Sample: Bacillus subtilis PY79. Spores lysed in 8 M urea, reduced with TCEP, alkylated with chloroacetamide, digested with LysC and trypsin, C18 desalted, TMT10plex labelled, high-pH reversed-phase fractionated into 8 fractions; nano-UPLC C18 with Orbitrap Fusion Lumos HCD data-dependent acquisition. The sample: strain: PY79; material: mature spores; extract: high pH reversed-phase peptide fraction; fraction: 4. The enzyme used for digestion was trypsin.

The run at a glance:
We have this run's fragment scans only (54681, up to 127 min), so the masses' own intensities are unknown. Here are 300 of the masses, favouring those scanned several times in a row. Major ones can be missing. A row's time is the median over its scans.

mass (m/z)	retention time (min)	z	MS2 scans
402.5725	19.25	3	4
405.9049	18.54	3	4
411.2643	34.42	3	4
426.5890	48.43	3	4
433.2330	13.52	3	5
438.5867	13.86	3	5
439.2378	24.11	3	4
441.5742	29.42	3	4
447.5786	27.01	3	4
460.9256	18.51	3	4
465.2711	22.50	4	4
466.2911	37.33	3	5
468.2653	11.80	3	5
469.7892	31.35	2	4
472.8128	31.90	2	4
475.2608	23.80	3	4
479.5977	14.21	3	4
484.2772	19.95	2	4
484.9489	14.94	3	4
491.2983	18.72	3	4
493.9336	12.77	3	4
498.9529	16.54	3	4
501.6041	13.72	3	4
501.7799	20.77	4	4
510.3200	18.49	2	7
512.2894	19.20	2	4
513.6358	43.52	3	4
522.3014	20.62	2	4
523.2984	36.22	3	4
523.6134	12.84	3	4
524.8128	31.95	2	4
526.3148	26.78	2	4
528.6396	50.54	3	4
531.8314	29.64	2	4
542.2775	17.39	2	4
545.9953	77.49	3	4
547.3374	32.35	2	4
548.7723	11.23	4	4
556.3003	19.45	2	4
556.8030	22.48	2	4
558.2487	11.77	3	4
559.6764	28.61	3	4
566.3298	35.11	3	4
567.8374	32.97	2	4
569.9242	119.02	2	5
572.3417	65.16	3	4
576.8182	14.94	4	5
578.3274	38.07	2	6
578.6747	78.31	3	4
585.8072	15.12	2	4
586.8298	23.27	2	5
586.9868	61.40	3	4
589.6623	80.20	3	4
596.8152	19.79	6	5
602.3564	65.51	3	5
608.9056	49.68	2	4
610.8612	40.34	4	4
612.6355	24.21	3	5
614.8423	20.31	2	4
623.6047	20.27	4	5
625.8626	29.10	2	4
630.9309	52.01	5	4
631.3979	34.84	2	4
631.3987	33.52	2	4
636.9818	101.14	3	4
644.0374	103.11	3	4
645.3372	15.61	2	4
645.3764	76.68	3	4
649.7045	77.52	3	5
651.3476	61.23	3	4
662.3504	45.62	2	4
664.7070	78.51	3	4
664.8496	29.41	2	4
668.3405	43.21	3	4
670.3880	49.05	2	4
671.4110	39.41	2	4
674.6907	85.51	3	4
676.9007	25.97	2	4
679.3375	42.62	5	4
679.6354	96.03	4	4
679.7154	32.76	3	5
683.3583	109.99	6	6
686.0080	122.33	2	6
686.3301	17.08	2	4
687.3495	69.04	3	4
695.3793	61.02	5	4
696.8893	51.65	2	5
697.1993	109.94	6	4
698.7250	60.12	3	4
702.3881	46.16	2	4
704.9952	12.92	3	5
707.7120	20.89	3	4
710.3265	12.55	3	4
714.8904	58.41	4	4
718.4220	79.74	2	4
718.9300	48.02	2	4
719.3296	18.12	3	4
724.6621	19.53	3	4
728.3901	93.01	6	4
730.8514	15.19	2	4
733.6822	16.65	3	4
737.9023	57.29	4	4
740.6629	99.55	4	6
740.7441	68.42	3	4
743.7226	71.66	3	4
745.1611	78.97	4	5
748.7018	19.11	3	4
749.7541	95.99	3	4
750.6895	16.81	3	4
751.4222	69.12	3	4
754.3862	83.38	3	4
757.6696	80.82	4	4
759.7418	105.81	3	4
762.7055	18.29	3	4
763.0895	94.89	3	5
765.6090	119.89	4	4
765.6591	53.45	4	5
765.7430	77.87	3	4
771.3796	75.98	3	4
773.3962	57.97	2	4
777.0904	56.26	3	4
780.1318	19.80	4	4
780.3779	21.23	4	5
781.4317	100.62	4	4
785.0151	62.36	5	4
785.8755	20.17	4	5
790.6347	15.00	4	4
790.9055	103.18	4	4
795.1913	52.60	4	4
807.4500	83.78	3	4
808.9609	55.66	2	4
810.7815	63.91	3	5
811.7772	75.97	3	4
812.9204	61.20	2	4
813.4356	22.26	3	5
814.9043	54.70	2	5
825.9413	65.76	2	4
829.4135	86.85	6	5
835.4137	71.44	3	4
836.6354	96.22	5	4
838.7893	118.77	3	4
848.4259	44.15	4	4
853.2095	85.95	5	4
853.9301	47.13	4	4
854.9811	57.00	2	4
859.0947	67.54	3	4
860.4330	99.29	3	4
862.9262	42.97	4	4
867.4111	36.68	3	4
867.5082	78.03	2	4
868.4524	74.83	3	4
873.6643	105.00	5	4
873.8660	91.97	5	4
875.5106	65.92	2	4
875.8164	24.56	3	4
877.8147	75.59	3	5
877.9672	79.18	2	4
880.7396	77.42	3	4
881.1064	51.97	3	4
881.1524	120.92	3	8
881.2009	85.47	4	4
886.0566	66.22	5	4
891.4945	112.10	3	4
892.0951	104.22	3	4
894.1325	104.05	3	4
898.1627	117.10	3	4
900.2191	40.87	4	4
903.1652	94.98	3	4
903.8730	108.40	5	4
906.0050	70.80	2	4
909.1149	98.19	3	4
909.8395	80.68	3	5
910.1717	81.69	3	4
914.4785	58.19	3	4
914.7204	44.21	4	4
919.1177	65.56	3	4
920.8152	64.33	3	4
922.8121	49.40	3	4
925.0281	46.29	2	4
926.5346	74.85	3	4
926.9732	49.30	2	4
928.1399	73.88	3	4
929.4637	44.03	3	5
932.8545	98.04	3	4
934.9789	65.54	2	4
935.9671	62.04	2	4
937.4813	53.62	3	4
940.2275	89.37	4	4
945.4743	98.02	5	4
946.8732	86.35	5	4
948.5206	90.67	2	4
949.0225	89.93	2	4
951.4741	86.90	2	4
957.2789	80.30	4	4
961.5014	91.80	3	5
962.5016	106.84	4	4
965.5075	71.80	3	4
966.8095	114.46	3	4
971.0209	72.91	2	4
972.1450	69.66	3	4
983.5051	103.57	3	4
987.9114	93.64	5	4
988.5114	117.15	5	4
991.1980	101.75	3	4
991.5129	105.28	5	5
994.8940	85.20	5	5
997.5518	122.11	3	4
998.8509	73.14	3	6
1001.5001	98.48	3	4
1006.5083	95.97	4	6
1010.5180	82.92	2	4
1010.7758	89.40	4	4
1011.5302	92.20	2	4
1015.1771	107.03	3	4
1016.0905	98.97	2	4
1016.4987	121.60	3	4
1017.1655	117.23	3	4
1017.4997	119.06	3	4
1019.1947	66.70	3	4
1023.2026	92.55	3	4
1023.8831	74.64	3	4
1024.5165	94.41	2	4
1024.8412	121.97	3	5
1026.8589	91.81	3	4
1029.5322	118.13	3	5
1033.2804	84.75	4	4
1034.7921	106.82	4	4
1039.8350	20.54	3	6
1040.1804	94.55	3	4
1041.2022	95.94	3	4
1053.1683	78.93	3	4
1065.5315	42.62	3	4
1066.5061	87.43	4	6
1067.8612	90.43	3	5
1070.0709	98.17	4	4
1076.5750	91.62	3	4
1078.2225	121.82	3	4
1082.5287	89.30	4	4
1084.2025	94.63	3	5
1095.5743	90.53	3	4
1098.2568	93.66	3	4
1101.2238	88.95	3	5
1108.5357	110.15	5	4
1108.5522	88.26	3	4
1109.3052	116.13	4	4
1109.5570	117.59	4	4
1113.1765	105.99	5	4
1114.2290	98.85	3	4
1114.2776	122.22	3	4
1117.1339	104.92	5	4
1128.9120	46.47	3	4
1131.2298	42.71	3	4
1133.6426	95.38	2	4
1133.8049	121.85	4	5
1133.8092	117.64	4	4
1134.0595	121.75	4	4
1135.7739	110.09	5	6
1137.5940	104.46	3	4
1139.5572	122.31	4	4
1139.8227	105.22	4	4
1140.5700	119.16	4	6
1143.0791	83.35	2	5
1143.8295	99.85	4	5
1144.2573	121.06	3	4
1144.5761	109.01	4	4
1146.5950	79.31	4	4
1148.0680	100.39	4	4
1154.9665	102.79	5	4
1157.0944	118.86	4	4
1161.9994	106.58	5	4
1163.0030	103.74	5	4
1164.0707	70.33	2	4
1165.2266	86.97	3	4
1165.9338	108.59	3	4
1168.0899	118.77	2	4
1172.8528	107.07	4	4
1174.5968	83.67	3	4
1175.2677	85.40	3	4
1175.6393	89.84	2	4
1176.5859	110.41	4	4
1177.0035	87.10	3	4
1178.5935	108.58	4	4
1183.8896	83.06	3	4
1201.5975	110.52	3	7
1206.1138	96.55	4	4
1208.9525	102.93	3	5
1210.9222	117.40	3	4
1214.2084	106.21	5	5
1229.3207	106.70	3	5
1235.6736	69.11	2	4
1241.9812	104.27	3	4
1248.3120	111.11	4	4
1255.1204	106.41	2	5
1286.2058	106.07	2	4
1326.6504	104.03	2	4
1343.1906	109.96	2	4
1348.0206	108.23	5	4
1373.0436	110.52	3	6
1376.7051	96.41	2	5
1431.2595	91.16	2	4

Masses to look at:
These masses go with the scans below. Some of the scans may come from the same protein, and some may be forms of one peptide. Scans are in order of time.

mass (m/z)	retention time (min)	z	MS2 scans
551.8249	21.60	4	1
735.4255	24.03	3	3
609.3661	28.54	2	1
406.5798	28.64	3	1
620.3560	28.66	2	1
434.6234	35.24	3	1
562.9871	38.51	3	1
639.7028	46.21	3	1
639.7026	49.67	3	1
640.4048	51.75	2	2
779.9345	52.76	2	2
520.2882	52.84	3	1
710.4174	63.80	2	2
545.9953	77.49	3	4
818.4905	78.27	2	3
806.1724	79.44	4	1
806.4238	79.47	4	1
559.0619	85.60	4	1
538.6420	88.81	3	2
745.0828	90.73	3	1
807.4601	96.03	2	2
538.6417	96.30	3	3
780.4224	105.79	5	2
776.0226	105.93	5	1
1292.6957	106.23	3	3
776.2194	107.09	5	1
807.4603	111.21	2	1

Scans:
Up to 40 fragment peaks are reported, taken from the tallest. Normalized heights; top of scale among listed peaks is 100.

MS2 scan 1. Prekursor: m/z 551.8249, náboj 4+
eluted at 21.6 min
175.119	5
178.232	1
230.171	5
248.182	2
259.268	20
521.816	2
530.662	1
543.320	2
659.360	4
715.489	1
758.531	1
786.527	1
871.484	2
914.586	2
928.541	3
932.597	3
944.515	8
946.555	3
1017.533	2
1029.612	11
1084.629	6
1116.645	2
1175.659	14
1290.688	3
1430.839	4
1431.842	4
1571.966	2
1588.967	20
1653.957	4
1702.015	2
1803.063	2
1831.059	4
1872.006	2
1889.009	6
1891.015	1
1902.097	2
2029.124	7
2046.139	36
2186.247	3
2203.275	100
Annotated peaks:
ion	m/z
y1	175.119
y8	1175.659
y9	1290.688
b2	715.489
b3	786.527
b4	914.586
b5	1029.612
b6	1116.645
b9	1702.015
b10	1831.059
b11	1902.097
a3	758.531
a10	1803.063
whole tag	230.171
Best hit: (+229.16)-K(+229.16)QAQDSVK(+229.16)EEAQR (very likely)
Protein: Small ribosomal subunit protein uS2 (rpsB, P21464)

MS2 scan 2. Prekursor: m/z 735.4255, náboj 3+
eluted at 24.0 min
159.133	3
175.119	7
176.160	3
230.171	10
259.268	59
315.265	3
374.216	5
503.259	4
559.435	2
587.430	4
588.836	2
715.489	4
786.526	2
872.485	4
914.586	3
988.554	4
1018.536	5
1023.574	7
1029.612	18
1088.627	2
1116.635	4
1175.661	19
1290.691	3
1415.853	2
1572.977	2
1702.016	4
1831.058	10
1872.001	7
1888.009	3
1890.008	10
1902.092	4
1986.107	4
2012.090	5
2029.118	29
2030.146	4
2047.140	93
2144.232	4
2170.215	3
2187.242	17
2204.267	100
The same neutral mass as scan 1, at another charge, but 2 min later. Recurring here: scan 1's b5, b6, b9, b10, b11, y1, y8 and y9.
Annotated peaks:
ion	m/z
y1	175.119
y3	374.216
y4	503.259
y7	1088.627
y8	1175.661
y9	1290.691
b1	587.430
b2	715.489
b3	786.526
b4	914.586
b5	1029.612
b6	1116.635
b8	1572.977
b9	1702.016
b10	1831.058
b11	1902.092
b12	2030.146
a1	559.435
precursor	2204.267
whole tag	230.171
Best hit: (+229.16)-K(+229.16)QAQDSVK(+229.16)EEAQR (near certain)
Protein: Small ribosomal subunit protein uS2 (rpsB, P21464)

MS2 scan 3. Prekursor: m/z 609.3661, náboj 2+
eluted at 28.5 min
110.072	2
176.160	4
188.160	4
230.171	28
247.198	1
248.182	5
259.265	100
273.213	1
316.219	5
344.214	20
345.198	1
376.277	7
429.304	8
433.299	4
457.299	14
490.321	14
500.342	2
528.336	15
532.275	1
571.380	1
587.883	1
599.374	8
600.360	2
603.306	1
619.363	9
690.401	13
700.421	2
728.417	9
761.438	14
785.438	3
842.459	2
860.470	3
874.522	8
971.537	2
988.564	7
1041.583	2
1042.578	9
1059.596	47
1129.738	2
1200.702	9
Annotated peaks:
ion	m/z
y1	376.277
y2	433.299
y3	490.321
y4	619.363
y5	690.401
y6	761.438
y7	874.522
b1	344.214
b2	457.299
b3	528.336
b4	599.374
b5	728.417
b6	785.438
b7	842.459
a1	316.219
a2	429.304
a3	500.342
a4	571.380
a5	700.421
precursor-H2O^2	600.360
whole tag	230.171
Best hit: (+229.16)-NLAAEGGK(+229.16) (near certain)
Protein: Small ribosomal subunit protein uS2 (rpsB, P21464)

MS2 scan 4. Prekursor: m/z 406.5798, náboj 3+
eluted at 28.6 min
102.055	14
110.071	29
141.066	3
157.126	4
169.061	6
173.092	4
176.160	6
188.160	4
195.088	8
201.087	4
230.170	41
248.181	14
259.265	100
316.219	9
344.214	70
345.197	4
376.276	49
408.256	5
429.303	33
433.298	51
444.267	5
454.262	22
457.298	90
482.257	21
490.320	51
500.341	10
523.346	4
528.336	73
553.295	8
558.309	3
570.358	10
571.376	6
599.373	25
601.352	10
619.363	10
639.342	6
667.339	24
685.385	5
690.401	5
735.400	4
Same neutral mass as scan 3, at another charge and at about the same time. Recurring here: scan 3's b2, b3, b4, y1, y2, y3, y4 and y5.
Annotated peaks:
ion	m/z
y1	376.276
y2	433.298
y3	490.320
y4	619.363
y5	690.401
b1	344.214
b2	457.298
b3	528.336
b4	599.373
y4-H2O	601.352
a1	316.219
a2	429.303
a3	500.341
a4	571.376
AE-CO internal	173.092
AE internal	201.087
Imm-E	102.055
whole tag	230.170
Best hit: (+229.16)-NLAAEGGK(+229.16) (near certain)
Protein: Small ribosomal subunit protein uS2 (rpsB, P21464)

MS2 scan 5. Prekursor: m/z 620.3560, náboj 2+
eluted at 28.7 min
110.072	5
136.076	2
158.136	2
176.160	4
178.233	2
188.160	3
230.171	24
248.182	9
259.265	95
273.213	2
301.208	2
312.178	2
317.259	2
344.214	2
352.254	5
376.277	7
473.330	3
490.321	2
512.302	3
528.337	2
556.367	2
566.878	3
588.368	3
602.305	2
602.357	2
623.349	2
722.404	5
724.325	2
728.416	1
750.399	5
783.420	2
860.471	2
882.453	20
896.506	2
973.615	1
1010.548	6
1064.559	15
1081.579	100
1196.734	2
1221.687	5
Annotated peaks:
ion	m/z
y1	376.277
y3	490.321
y6	783.420
y7	896.506
b1	344.214
b3	528.337
b5	750.399
a5	722.404
whole tag	230.171
Best hit: (+229.16)-NLAAEGGK(+229.16) and a sodium ion in place of a proton (+21.982 Da), position not fixed by the fragments (toss-up)
Protein: Small ribosomal subunit protein uS2 (rpsB, P21464), if the peptide is right

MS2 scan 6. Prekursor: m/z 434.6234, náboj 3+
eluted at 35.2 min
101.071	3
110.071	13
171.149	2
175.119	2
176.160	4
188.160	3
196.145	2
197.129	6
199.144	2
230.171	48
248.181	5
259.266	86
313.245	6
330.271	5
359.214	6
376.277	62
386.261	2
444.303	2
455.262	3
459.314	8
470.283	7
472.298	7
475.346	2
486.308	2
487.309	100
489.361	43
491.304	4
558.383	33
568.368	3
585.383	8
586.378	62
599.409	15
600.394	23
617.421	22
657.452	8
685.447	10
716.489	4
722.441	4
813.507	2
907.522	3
Annotated peaks:
ion	m/z
y1	376.277
y2	489.361
y3	617.421
y4	716.489
b2	487.309
b3	586.378
b4	685.447
b5	813.507
y3-H2O	599.409
y3-NH3	600.394
b2-NH3	470.283
b3-H2O	568.368
a1	330.271
a2	459.314
a3	558.383
a4	657.452
VV-CO internal	171.149
VV internal	199.144
Imm-Q	101.071
whole tag	230.171
Best hit: K(+229.16)EVVQLK(+229.16) (very likely)
Protein: Small ribosomal subunit protein uS2 (rpsB, P21464)

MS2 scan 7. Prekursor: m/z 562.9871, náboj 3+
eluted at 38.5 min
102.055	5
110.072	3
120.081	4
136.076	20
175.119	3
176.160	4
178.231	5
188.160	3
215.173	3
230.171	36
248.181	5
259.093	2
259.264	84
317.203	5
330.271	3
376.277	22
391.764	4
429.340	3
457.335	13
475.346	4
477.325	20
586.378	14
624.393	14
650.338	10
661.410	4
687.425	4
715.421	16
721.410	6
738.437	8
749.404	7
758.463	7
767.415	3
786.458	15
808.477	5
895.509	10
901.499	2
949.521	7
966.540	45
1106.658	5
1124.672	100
Annotated peaks:
ion	m/z
y1	376.277
y2	477.325
y3	624.393
y4	738.437
y5	901.499
b2	457.335
b3	586.378
b4	715.421
b5	786.458
b6	949.521
y4-NH3	721.410
a1	330.271
a2	429.340
a4	687.425
a5	758.463
Imm-E	102.055
Imm-F	120.081
Imm-Y	136.076
whole tag	230.171
Best hit: K(+229.16)VEEAYNFTK(+229.16) (very likely)
Protein: Small ribosomal subunit protein uS2 (rpsB, P21464)

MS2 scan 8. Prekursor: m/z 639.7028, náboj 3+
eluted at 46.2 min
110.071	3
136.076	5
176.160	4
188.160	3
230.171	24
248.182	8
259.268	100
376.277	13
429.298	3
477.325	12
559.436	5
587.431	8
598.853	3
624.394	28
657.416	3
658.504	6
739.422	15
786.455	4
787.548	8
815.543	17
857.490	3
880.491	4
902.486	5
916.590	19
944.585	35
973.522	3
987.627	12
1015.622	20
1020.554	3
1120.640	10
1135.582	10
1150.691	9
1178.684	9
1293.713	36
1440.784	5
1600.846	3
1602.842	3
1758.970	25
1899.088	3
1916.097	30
Relative to scan 7, the neutral mass is about 230.15 Da heavier. The peaks in common include that scan's y1, y2 and y3.
Annotated peaks:
ion	m/z
y1	376.277
y2	477.325
y3	624.394
y4	739.422
y5	902.486
y6	973.522
b1	587.431
b3	815.543
b4	944.585
b5	1015.622
b6	1178.684
b7	1293.713
b8	1440.784
a1	559.436
a2	658.504
a3	787.548
a4	916.590
a5	987.627
a6	1150.691
Imm-Y	136.076
whole tag	230.171
Best hit: (+229.16)-K(+229.16)VEEAYN(+0.98)FTK(+229.16) (near certain)
Protein: Small ribosomal subunit protein uS2 (rpsB, P21464)

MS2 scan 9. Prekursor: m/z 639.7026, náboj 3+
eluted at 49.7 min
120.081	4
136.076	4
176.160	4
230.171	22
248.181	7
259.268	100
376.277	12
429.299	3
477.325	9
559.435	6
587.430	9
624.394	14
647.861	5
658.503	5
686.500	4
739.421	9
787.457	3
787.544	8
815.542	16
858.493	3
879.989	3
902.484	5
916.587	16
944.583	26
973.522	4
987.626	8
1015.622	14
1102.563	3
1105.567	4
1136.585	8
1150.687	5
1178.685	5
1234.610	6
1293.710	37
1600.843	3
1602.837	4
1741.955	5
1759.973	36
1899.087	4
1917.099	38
The same precursor as scan 8, but 3 min later. Recurring here: scan 8's b6, b7, y1, y2, y3, y4, y5 and y6.
Annotated peaks:
ion	m/z
y1	376.277
y2	477.325
y3	624.394
y4	739.421
y5	902.484
y6	973.522
y7	1102.563
b1	587.430
b2	686.500
b3	815.542
b4	944.583
b5	1015.622
b6	1178.685
b7	1293.710
a1	559.435
a2	658.503
a3	787.544
a4	916.587
a5	987.626
a6	1150.687
precursor	1917.099
Imm-F	120.081
Imm-Y	136.076
whole tag	230.171
Best hit: (+229.16)-K(+229.16)VEEAYN(+0.98)FTK(+229.16) (near certain)
Protein: Small ribosomal subunit protein uS2 (rpsB, P21464)

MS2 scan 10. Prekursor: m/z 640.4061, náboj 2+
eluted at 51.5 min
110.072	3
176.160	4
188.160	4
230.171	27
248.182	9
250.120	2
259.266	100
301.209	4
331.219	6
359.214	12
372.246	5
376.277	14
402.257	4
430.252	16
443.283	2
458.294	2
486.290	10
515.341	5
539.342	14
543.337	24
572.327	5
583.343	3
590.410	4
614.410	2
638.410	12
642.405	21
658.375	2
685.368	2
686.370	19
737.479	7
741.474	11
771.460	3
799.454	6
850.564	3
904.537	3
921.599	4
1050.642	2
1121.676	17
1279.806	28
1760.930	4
Annotated peaks:
ion	m/z
y1	376.277
y2	539.342
y3	638.410
y4	737.479
y5	850.564
y6	921.599
b1	359.214
b2	430.252
b3	543.337
b4	642.405
b5	741.474
b6	904.537
a1	331.219
a2	402.257
a3	515.341
a4	614.410
precursor	1279.806
whole tag	230.171
Best hit: (+229.16)-EALVVYK(+229.16) (near certain)
Protein: Uncharacterized lipoprotein YutC (yutC, O32128)

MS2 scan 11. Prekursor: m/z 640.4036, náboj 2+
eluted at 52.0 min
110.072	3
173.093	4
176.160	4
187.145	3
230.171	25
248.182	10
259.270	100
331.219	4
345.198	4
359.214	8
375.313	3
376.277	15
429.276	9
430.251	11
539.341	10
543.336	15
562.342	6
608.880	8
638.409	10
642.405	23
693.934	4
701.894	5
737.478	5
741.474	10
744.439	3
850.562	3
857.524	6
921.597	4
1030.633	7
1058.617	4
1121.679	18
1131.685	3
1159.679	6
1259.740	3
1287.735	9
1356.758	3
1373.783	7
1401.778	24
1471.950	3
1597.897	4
The same precursor as scan 10. The peaks in common include scan 10's b4, b5, y1, y2, y3, y4, y5 and y6.
Annotated peaks:
ion	m/z
y1	376.277
y2	539.341
y3	638.409
y4	737.478
y5	850.562
y6	921.597
b1	359.214
b2	430.251
b3	543.336
b4	642.405
b5	741.474
a1	331.219
whole tag	230.171
Best hit: (+229.16)-EALVVYK(+229.16) (near certain)
Protein: Uncharacterized lipoprotein YutC (yutC, O32128)

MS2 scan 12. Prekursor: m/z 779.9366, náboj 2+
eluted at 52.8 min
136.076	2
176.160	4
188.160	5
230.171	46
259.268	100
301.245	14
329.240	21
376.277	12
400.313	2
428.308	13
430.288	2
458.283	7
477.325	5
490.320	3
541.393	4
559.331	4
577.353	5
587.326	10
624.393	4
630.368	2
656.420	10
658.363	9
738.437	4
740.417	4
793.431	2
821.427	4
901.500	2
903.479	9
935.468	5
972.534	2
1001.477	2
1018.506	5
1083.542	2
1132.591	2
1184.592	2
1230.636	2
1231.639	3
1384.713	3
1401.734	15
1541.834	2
Against scan 7, this peptide measures about 128.08 Da lighter. Recurring here: scan 7's y1, y2, y3, y4 and y5. Moved by the same mass: that scan's b4 to 587.326 (b3 here), b5 to 658.363 (b4 here), b6 to 821.427 (b5 here).
Annotated peaks:
ion	m/z
y1	376.277
y2	477.325
y3	624.393
y4	738.437
y5	901.500
y6	972.534
b1	329.240
b2	458.283
b3	587.326
b4	658.363
b5	821.427
b6	935.468
a1	301.245
a2	430.288
a3	559.331
a4	630.368
a5	793.431
Imm-Y	136.076
whole tag	230.171
Best hit: (+229.16)-VEEAYNFTK(+229.16) (very likely)
Protein: Small ribosomal subunit protein uS2 (rpsB, P21464)

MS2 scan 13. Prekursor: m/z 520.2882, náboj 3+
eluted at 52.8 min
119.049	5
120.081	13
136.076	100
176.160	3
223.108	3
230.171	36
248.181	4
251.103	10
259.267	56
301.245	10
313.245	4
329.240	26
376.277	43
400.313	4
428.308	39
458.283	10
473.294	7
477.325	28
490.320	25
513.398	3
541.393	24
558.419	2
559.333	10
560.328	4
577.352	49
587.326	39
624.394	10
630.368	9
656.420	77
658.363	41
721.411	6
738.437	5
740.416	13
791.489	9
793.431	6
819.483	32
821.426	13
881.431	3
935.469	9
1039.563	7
Same neutral mass as scan 12, in a different charge state and at about the same time. The peaks in common include scan 12's b3, b4, b5, b6, y1, y2, y3 and y4.
Annotated peaks:
ion	m/z
y1	376.277
y2	477.325
y3	624.394
y4	738.437
b1	329.240
b2	458.283
b3	587.326
b4	658.363
b5	821.426
b6	935.469
y4-NH3	721.411
a1	301.245
a3	559.333
a4	630.368
a5	793.431
Imm-F	120.081
Imm-Y	136.076
whole tag	230.171
Best hit: (+229.16)-VEEAYNFTK(+229.16) (near certain)
Protein: Small ribosomal subunit protein uS2 (rpsB, P21464)

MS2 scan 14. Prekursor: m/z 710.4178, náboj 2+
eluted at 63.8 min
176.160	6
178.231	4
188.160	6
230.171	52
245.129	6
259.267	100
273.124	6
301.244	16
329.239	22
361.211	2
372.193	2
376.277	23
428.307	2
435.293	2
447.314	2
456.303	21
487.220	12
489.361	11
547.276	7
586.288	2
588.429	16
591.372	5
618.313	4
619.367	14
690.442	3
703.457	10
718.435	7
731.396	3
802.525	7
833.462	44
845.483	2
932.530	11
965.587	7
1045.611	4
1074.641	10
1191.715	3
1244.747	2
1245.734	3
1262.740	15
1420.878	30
Annotated peaks:
ion	m/z
y1	376.277
y2	447.314
y5	802.525
b1	361.211
b3	547.276
b4	618.313
b5	731.396
whole tag	230.171
Best hit: (+229.16)-MADAILEAK(+229.16) (very likely)
Protein: Small ribosomal subunit protein uS2 (rpsB, P21464)

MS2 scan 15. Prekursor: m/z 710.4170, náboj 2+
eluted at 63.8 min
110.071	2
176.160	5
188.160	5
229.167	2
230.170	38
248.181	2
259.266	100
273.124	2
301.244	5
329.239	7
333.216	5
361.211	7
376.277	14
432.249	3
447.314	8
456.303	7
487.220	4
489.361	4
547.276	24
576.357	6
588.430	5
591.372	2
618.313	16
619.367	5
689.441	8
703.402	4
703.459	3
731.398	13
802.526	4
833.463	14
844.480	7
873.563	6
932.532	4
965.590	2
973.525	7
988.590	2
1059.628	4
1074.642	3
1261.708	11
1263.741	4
The same precursor as scan 14 and at about the same time. Recurring here: that scan's b1, b3, b4, b5, y1, y2 and y5.
Annotated peaks:
ion	m/z
y1	376.277
y2	447.314
y3	576.357
y4	689.441
y5	802.526
y6	873.563
y7	988.590
y8	1059.628
b1	361.211
b2	432.249
b3	547.276
b4	618.313
b5	731.398
b6	844.480
b7	973.525
a1	333.216
a5	703.402
whole tag	230.170
Best hit: (+229.16)-MADAILEAK(+229.16) (near certain)
Protein: Small ribosomal subunit protein uS2 (rpsB, P21464)

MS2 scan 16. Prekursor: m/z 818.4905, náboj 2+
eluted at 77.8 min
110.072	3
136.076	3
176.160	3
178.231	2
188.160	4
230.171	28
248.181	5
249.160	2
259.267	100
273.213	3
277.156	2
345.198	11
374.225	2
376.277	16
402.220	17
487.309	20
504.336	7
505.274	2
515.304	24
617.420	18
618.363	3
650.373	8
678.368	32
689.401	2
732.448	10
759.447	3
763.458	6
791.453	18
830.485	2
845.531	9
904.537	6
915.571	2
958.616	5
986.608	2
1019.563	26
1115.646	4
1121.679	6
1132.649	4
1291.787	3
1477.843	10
Annotated peaks:
ion	m/z
y1	376.277
y2	504.336
y3	617.420
y4	732.448
y5	845.531
y6	958.616
y7	1121.679
y9	1291.787
b1	345.198
b2	402.220
b3	515.304
b4	678.368
b5	791.453
b6	904.537
b7	1019.563
b8	1132.649
a2	374.225
a3	487.309
a4	650.373
a5	763.458
IY-CO internal	249.160
IY internal	277.156
Imm-Y	136.076
whole tag	230.171
Best hit: (+229.16)-N(+0.98)GIYIIDLQK(+229.16) (near certain)
Protein: Small ribosomal subunit protein uS2 (rpsB, P21464)

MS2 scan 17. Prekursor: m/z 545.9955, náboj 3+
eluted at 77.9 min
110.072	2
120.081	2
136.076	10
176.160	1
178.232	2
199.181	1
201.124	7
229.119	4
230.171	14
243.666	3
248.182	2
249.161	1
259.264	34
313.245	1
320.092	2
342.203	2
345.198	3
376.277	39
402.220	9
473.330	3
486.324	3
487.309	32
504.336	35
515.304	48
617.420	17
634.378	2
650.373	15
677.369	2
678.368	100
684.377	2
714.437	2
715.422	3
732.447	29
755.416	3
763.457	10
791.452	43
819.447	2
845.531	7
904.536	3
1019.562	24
Same neutral mass as scan 16, at another charge and at about the same time. Shared peaks include scan 16's b5, b6, b7, y1, y2, y3, y4 and y5.
Annotated peaks:
ion	m/z
y1	376.277
y2	504.336
y3	617.420
y4	732.447
y5	845.531
b1	345.198
b2	402.220
b3	515.304
b4	678.368
b5	791.452
b6	904.536
b7	1019.562
y2-H2O	486.324
y4-H2O	714.437
y4-NH3	715.422
a3	487.309
a4	650.373
a5	763.457
ID-CO internal	201.124
ID internal	229.119
IID internal	342.203
Imm-Y	136.076
whole tag	230.171
Best hit: (+229.16)-N(+0.98)GIYIIDLQK(+229.16) (near certain)
Protein: Small ribosomal subunit protein uS2 (rpsB, P21464)

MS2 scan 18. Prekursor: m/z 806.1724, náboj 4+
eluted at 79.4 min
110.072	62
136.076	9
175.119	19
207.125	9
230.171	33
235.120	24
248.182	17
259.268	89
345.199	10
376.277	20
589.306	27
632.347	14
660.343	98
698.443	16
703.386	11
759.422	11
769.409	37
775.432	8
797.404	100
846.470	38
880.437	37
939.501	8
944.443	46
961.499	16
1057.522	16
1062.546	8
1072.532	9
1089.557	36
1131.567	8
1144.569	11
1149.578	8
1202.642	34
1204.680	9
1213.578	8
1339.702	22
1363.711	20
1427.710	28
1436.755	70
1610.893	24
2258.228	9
Annotated peaks:
ion	m/z
y1	175.119
y7	775.432
y8	846.470
y9	961.499
y10	1089.557
y11	1202.642
y12	1339.702
y13	1436.755
b3	589.306
b4	660.343
b5	797.404
b6	944.443
b7	1057.522
y10-NH3	1072.532
b6-CH4SO	880.437
b9-H2O	1213.578
b11-H2O	1427.710
a4	632.347
a5	769.409
PH-CO internal	207.125
PH internal	235.120
Imm-H	110.072
whole tag	230.171
Best hit: (+229.16)-EETAHM(+15.99)ISSLTVQLPHIQDAATLVTDR (near certain)
Protein: Uncharacterized lipoprotein YutC (yutC, O32128)

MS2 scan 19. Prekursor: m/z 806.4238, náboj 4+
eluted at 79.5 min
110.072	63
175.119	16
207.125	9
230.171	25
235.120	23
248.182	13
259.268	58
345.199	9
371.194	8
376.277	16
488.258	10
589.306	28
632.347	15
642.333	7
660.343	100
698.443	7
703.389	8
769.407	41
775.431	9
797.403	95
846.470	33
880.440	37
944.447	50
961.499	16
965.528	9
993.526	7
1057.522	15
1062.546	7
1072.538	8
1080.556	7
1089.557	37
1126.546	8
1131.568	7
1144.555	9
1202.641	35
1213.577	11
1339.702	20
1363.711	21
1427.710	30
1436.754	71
Annotated peaks:
ion	m/z
y1	175.119
y7	775.431
y8	846.470
y9	961.499
y10	1089.557
y11	1202.641
y12	1339.702
y13	1436.754
b2	488.258
b3	589.306
b4	660.343
b5	797.403
b6	944.447
b7	1057.522
b8	1144.555
y10-NH3	1072.538
b4-H2O	642.333
b6-CH4SO	880.440
b7-CH4SO	993.526
b8-CH4SO	1080.556
b8-H2O	1126.546
b9-H2O	1213.577
b11-H2O	1427.710
a4	632.347
a5	769.407
PH-CO internal	207.125
PH internal	235.120
Imm-H	110.072
whole tag	230.171
Best hit: (+229.16)-EETAHM(+15.99)ISSLTVQLPHIQDAATLVTDR via the M+1 peak (near certain)
Protein: Uncharacterized lipoprotein YutC (yutC, O32128)

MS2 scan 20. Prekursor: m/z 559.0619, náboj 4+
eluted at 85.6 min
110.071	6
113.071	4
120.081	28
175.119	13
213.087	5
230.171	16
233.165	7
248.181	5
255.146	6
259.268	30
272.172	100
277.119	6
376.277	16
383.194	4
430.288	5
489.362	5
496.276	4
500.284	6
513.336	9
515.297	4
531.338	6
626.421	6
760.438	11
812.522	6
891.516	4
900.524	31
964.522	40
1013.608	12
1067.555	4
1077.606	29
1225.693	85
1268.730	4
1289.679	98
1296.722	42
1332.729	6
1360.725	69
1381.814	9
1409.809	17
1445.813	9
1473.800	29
Annotated peaks:
ion	m/z
y1	175.119
y2	272.172
y4	500.284
y6	760.438
b4	964.522
b5	1077.606
b7	1289.679
b8	1360.725
b9	1473.800
y2-NH3	255.146
b4-CH4SO	900.524
b5-CH4SO	1013.608
b7-CH4SO	1225.693
b8-CH4SO	1296.722
b9-CH4SO	1409.809
a8	1332.729
a9	1445.813
PD internal	213.087
Imm-F	120.081
whole tag	230.171
Best hit: (+229.16)-DM(+15.99)K(+229.16)DLPDALFIIDPR (near certain)
Protein: Small ribosomal subunit protein uS2 (rpsB, P21464)

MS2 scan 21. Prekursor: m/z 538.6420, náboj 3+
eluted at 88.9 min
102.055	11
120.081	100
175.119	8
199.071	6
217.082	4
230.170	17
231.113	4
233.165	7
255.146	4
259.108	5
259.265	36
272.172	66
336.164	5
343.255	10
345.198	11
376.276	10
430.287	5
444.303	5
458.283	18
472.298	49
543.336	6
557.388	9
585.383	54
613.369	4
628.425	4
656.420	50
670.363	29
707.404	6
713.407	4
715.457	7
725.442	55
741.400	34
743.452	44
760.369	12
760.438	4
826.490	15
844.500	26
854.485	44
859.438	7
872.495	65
Relative to scan 20, the neutral mass is about 619.31 Da lighter. Shared peaks include scan 20's y1, y2 and y6. Moved by the same mass: scan 20's b4 to 345.198 (b1 here), b5 to 458.283 (b2 here), b7 to 670.363 (b4 here), b8 to 741.400 (b5 here), b9 to 854.485 (b6 here).
Annotated peaks:
ion	m/z
y1	175.119
y2	272.172
y5	613.369
y6	760.438
b1	345.198
b2	458.283
b4	670.363
b5	741.400
b6	854.485
y2-NH3	255.146
a2	430.287
a5	713.407
a6	826.490
Imm-F	120.081
whole tag	230.170
Best hit: (+229.16)-DLPDALFIIDPR (near certain)
Protein: Small ribosomal subunit protein uS2 (rpsB, P21464)

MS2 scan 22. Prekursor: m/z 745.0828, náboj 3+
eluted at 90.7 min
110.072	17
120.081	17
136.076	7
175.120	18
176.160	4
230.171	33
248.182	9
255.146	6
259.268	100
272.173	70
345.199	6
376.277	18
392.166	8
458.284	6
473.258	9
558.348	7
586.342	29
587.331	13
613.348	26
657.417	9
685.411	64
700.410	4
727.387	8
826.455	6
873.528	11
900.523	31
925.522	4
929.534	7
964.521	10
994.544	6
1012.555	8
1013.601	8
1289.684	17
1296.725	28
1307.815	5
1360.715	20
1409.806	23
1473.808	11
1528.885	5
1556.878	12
The same neutral mass as scan 20, at another charge, but 5 min later. Recurring here: scan 20's b4, b7, b8, b9, y1 and y2.
Annotated peaks:
ion	m/z
y1	175.120
y2	272.173
y7	873.528
b1	345.199
b4	964.521
b7	1289.684
b8	1360.715
b9	1473.808
y2-NH3	255.146
b4-CH4SO	900.523
b5-CH4SO	1013.601
b8-CH4SO	1296.725
b9-CH4SO	1409.806
b10-CH4SO	1556.878
Imm-F	120.081
whole tag	230.171
Best hit: (+229.16)-DM(+15.99)K(+229.16)DLPDALFIIDPR (near certain)
Protein: Small ribosomal subunit protein uS2 (rpsB, P21464)

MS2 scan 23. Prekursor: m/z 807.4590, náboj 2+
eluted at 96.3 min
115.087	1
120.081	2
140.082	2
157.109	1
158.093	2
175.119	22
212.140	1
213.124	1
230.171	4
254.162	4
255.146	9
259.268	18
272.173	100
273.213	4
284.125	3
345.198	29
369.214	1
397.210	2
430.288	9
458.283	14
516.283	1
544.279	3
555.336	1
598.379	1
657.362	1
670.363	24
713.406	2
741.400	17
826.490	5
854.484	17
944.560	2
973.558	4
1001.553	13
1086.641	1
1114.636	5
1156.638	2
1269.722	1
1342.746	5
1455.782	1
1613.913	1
The same neutral mass as scan 21, at another charge, but 7 min later. Recurring here: that scan's b1, b2, b4, b5, b6, y1 and y2.
Annotated peaks:
ion	m/z
y1	175.119
y2	272.173
y8	944.560
y10	1156.638
y11	1269.722
b1	345.198
b2	458.283
b3	555.336
b4	670.363
b5	741.400
b6	854.484
b7	1001.553
b8	1114.636
b10	1342.746
y1-H2O	157.109
y1-NH3	158.093
y2-H2O	254.162
y2-NH3	255.146
a2	430.288
a5	713.406
a6	826.490
a7	973.558
a8	1086.641
precursor	1613.913
PDA internal	284.125
LPDA internal	397.210
PDALF internal	544.279
PDALFI internal	657.362
Imm-F	120.081
whole tag	230.171
Best hit: (+229.16)-DLPDALFIIDPR (near certain)
Protein: Small ribosomal subunit protein uS2 (rpsB, P21464)

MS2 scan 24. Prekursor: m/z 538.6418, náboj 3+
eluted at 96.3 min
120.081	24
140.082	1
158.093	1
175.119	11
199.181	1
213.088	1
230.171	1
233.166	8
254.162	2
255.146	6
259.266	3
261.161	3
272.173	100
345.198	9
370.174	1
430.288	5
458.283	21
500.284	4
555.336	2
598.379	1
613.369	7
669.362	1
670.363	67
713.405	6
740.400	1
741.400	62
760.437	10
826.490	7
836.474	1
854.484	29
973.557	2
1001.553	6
The same neutral mass as scan 23, at another charge and at about the same time. Recurring here: that scan's b2, b3, b4, b5, b6, b7, y1 and y2.
Annotated peaks:
ion	m/z
y1	175.119
y2	272.173
y4	500.284
y5	613.369
y6	760.437
b1	345.198
b2	458.283
b3	555.336
b4	670.363
b5	741.400
b6	854.484
b7	1001.553
y1-NH3	158.093
y2-H2O	254.162
y2-NH3	255.146
y3-NH3	370.174
b6-H2O	836.474
a2	430.288
a5	713.405
a6	826.490
a7	973.557
PD internal	213.088
LF-CO internal	233.166
LF internal	261.161
Imm-F	120.081
whole tag	230.171
Best hit: (+229.16)-DLPDALFIIDPR (near certain)
Protein: Small ribosomal subunit protein uS2 (rpsB, P21464)

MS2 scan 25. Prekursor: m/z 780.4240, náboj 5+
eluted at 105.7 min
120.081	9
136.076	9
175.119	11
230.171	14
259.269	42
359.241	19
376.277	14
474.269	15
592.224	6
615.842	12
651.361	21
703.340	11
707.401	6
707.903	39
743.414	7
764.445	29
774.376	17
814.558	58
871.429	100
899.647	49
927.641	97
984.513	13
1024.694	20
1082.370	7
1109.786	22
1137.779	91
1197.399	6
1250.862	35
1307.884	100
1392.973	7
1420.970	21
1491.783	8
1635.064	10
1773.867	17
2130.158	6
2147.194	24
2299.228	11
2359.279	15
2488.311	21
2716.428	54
Annotated peaks:
ion	m/z
y1	175.119
y3	359.241
y4	474.269
y6	703.340
y7	774.376
y8	871.429
y9	984.513
b3	814.558
b4	927.641
b5	1024.694
b6	1137.779
b7	1250.862
b8	1307.884
b9	1420.970
b11	1635.064
b15	2147.194
b17	2359.279
b18	2488.311
b20	2716.428
b15-NH3	2130.158
a4	899.647
a6	1109.786
a9	1392.973
whole tag	230.171
Best hit: (+229.16)-K(+229.16)LNIPIIGIVDTNC(+57.02)DPDEIDVVIPANDDAIR + a sodium ion in place of a proton (+21.982 Da) (site open) (very likely)
Protein: Small ribosomal subunit protein uS2 (rpsB, P21464)

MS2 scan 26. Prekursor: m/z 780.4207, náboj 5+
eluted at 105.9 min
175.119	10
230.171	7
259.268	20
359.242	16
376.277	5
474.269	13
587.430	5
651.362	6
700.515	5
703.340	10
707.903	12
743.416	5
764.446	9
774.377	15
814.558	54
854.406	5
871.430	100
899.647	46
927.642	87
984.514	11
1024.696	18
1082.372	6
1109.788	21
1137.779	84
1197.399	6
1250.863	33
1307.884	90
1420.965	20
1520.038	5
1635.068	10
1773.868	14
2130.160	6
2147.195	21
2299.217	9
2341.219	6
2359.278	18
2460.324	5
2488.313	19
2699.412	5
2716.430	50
Same precursor as scan 25 and at about the same time. A modification may sit on another residue here, which would move the fragments between the two sites. Shared peaks include that scan's b20, y1, y3, y4, y6, y7, y8 and y9.
Annotated peaks:
ion	m/z
y1	175.119
y3	359.242
y4	474.269
y6	703.340
y7	774.377
y8	871.430
y9	984.514
y16	1773.868
b1	587.430
b2	700.515
b3	814.558
b4	927.642
b5	1024.696
b6	1137.779
b7	1250.863
b8	1307.884
b9	1420.965
b10	1520.038
b11	1635.068
b17	2359.278
b18	2488.313
b20	2716.430
y8-NH3	854.406
b20-NH3	2699.412
a4	899.647
a6	1109.788
a18	2460.324
whole tag	230.171
Best hit: (+229.16)-K(+229.16)LNIPIIGIVDTNC(+57.02)DPDEIDVVIPANDDAIR + a sodium ion in place of a proton (+21.982 Da) (site open) (very likely)
Protein: Small ribosomal subunit protein uS2 (rpsB, P21464)

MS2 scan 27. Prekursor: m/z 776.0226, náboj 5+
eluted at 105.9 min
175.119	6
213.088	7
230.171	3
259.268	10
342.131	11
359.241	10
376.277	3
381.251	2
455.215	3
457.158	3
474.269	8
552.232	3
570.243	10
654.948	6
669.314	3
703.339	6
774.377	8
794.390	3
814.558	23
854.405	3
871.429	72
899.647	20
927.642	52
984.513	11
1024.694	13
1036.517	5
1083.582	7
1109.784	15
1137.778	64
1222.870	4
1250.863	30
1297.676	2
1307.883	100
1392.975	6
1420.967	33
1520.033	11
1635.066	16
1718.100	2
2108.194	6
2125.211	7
Relative to scan 26, the neutral mass is about 21.99 Da lighter. Shared peaks include that scan's b11, y1, y3, y4, y6, y7, y8 and y9.
Annotated peaks:
ion	m/z
y1	175.119
y3	359.241
y4	474.269
y6	703.339
y7	774.377
y8	871.429
y9	984.513
y10	1083.582
y12	1297.676
b3	814.558
b4	927.642
b5	1024.694
b6	1137.778
b7	1250.863
b8	1307.883
b9	1420.967
b10	1520.033
b11	1635.066
b15	2125.211
y8-NH3	854.405
b12-H2O	1718.100
b15-NH3	2108.194
a4	899.647
a6	1109.784
a7	1222.870
a9	1392.975
DP internal	213.088
PDE internal	342.131
PIIG internal	381.251
PDEI internal	455.215
DPDE internal	457.158
PDEID internal	570.243
PDEIDV internal	669.314
whole tag	230.171
Best hit: (+229.16)-K(+229.16)LNIPIIGIVDTNC(+57.02)DPDEIDVVIPANDDAIR (near certain)
Protein: Small ribosomal subunit protein uS2 (rpsB, P21464)

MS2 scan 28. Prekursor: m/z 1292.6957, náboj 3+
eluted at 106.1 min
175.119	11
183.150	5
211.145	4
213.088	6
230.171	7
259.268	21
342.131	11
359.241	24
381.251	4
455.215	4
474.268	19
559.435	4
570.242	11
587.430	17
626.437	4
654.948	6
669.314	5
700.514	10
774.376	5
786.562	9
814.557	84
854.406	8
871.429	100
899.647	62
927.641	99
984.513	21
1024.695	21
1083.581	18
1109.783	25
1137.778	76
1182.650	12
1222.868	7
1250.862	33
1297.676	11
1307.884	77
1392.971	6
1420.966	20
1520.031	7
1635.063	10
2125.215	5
Same neutral mass as scan 27, in a different charge state and at about the same time. The peaks in common include scan 27's y1, y3, y4, y7, y8, y9, y10 and y12.
Annotated peaks:
ion	m/z
y1	175.119
y3	359.241
y4	474.268
y7	774.376
y8	871.429
y9	984.513
y10	1083.581
y11	1182.650
y12	1297.676
b1	587.430
b2	700.514
b3	814.557
b4	927.641
b5	1024.695
b6	1137.778
b7	1250.862
b8	1307.884
b9	1420.966
b10	1520.031
b11	1635.063
b15	2125.215
y8-NH3	854.406
a1	559.435
a3	786.562
a4	899.647
a6	1109.783
a7	1222.868
a9	1392.971
IP-CO internal	183.150
IP internal	211.145
DP internal	213.088
PDE internal	342.131
PIIG internal	381.251
PDEI internal	455.215
PDEID internal	570.242
PDEIDV internal	669.314
whole tag	230.171
Best hit: (+229.16)-K(+229.16)LNIPIIGIVDTNC(+57.02)DPDEIDVVIPANDDAIR (near certain)
Protein: Small ribosomal subunit protein uS2 (rpsB, P21464)

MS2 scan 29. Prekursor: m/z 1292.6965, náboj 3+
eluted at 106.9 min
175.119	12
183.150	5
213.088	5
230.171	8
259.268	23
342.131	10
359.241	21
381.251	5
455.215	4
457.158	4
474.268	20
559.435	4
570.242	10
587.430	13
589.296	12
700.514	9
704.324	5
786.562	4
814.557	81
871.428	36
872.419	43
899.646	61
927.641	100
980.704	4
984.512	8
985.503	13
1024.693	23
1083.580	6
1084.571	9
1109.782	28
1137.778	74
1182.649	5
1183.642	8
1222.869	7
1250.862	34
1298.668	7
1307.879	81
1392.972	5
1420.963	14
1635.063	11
Same precursor as scan 28. The peaks in common include that scan's b11, y1, y3, y4, y8, y9, y10 and y11.
Annotated peaks:
ion	m/z
y1	175.119
y3	359.241
y4	474.268
y5	589.296
y8	871.428
y9	984.512
y10	1083.580
y11	1182.649
b1	587.430
b2	700.514
b3	814.557
b4	927.641
b5	1024.693
b6	1137.778
b7	1250.862
b8	1307.879
b9	1420.963
b11	1635.063
a1	559.435
a3	786.562
a4	899.646
a6	1109.782
a7	1222.869
a9	1392.972
DP internal	213.088
PDE internal	342.131
PIIG internal	381.251
PDEI internal	455.215
DPDE internal	457.158
PDEID internal	570.242
whole tag	230.171
Best hit: (+229.16)-K(+229.16)LNIPIIGIVDTNC(+57.02)DPDEIDVVIPANDDAIR (near certain)
Protein: Small ribosomal subunit protein uS2 (rpsB, P21464)

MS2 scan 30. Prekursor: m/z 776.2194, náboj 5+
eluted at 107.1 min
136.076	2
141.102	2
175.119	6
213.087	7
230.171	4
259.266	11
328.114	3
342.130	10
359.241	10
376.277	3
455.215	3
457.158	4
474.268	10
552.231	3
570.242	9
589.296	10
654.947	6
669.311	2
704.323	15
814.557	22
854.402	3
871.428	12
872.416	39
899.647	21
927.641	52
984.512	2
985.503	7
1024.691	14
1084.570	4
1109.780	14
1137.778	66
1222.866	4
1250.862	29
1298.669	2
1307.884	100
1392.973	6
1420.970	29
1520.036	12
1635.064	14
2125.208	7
Compared with scan 27, this peptide measures about 0.98 Da heavier. Shared peaks include scan 27's b8, b9, b10, b11, b15, y1, y3 and y4. Moved by the same mass: scan 27's y6 to 704.323, y8 to 872.416, y9 to 985.503, y10 to 1084.570, y12 to 1298.669.
Annotated peaks:
ion	m/z
y1	175.119
y3	359.241
y4	474.268
y5	589.296
y6	704.323
y8	872.416
y9	985.503
y10	1084.570
y12	1298.669
b3	814.557
b4	927.641
b5	1024.691
b6	1137.778
b7	1250.862
b8	1307.884
b9	1420.970
b10	1520.036
b11	1635.064
b15	2125.208
y8-H2O	854.402
a4	899.647
a6	1109.780
a7	1222.866
a9	1392.973
DP internal	213.087
DPD internal	328.114
PDE internal	342.130
PDEI internal	455.215
DPDE internal	457.158
PDEID internal	570.242
PDEIDV internal	669.311
whole tag	230.171
Best hit: (+229.16)-K(+229.16)LNIPIIGIVDTNC(+57.02)DPDEIDVVIPAN(+0.98)DDAIR (very likely)
Protein: Small ribosomal subunit protein uS2 (rpsB, P21464)

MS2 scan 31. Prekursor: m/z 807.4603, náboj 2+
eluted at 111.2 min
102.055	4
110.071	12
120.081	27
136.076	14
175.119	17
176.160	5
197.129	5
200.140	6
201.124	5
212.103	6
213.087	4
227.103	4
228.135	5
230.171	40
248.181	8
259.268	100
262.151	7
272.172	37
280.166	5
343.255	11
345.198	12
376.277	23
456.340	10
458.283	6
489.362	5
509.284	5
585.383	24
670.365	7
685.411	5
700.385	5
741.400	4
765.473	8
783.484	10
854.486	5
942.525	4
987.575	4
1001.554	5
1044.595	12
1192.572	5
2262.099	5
Same neutral mass as scan 21, at another charge, but 22 min later. Recurring here: scan 21's b1, b2, b4, b5, b6, y1 and y2.
Annotated peaks:
ion	m/z
y1	175.119
y2	272.172
b1	345.198
b2	458.283
b4	670.365
b5	741.400
b6	854.486
b7	1001.554
Imm-F	120.081
whole tag	230.171
Best hit: (+229.16)-DLPDALFIIDPR (near certain)
Protein: Small ribosomal subunit protein uS2 (rpsB, P21464)

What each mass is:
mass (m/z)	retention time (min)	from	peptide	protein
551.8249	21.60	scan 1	(+229.16)-K(+229.16)QAQDSVK(+229.16)EEAQR	rpsB
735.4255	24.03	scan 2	(+229.16)-K(+229.16)QAQDSVK(+229.16)EEAQR	rpsB
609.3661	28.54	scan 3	(+229.16)-NLAAEGGK(+229.16)	rpsB
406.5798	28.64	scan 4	(+229.16)-NLAAEGGK(+229.16)	rpsB
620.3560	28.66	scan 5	(+229.16)-NLAAEGGK(+229.16), carrying a sodium ion in place of a proton (+21.982 Da) at an undetermined site (only a guess)	rpsB, if the peptide is right
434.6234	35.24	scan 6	K(+229.16)EVVQLK(+229.16)	rpsB
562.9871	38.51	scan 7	K(+229.16)VEEAYNFTK(+229.16)	rpsB
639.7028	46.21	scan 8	(+229.16)-K(+229.16)VEEAYN(+0.98)FTK(+229.16)	rpsB
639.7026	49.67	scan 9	(+229.16)-K(+229.16)VEEAYN(+0.98)FTK(+229.16)	rpsB
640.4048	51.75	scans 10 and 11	(+229.16)-EALVVYK(+229.16)	yutC
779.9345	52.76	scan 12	(+229.16)-VEEAYNFTK(+229.16)	rpsB
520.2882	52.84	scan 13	(+229.16)-VEEAYNFTK(+229.16)	rpsB
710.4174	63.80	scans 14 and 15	(+229.16)-MADAILEAK(+229.16)	rpsB
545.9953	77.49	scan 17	(+229.16)-N(+0.98)GIYIIDLQK(+229.16)	rpsB
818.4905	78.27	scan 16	(+229.16)-N(+0.98)GIYIIDLQK(+229.16)	rpsB
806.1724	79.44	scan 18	(+229.16)-EETAHM(+15.99)ISSLTVQLPHIQDAATLVTDR	yutC
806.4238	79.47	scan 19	(+229.16)-EETAHM(+15.99)ISSLTVQLPHIQDAATLVTDR via the M+1 peak	yutC
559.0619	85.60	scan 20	(+229.16)-DM(+15.99)K(+229.16)DLPDALFIIDPR	rpsB
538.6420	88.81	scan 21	(+229.16)-DLPDALFIIDPR	rpsB
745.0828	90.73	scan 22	(+229.16)-DM(+15.99)K(+229.16)DLPDALFIIDPR	rpsB
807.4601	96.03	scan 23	(+229.16)-DLPDALFIIDPR	rpsB
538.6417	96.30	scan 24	(+229.16)-DLPDALFIIDPR	rpsB
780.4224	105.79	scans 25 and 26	(+229.16)-K(+229.16)LNIPIIGIVDTNC(+57.02)DPDEIDVVIPANDDAIR + a sodium ion in place of a proton (+21.982 Da) (site open)	rpsB
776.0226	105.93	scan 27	(+229.16)-K(+229.16)LNIPIIGIVDTNC(+57.02)DPDEIDVVIPANDDAIR	rpsB
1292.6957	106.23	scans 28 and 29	(+229.16)-K(+229.16)LNIPIIGIVDTNC(+57.02)DPDEIDVVIPANDDAIR	rpsB
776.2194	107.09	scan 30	(+229.16)-K(+229.16)LNIPIIGIVDTNC(+57.02)DPDEIDVVIPAN(+0.98)DDAIR	rpsB
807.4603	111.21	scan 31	(+229.16)-DLPDALFIIDPR	rpsB

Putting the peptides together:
- Scans 1, 2, 3, 4, 6, 7, 8, 9, 12, 13, 14, 15, 16, 17, 20, 21, 22, 23, 24, 25, 26, 27, 28, 29, 30 and 31: 10 peptides of Small ribosomal subunit protein uS2 (rpsB, P21464). These scans cover residues 36-45, 49-66, 74-86, 132-138, 153-167, 178-208 and 217-225 of its 246 residues. Scan 5 may belong here too.
- Scans 10, 11, 18 and 19: 2 peptides of Uncharacterized lipoprotein YutC (yutC, O32128). These scans cover residues 81-114 of its 210 residues.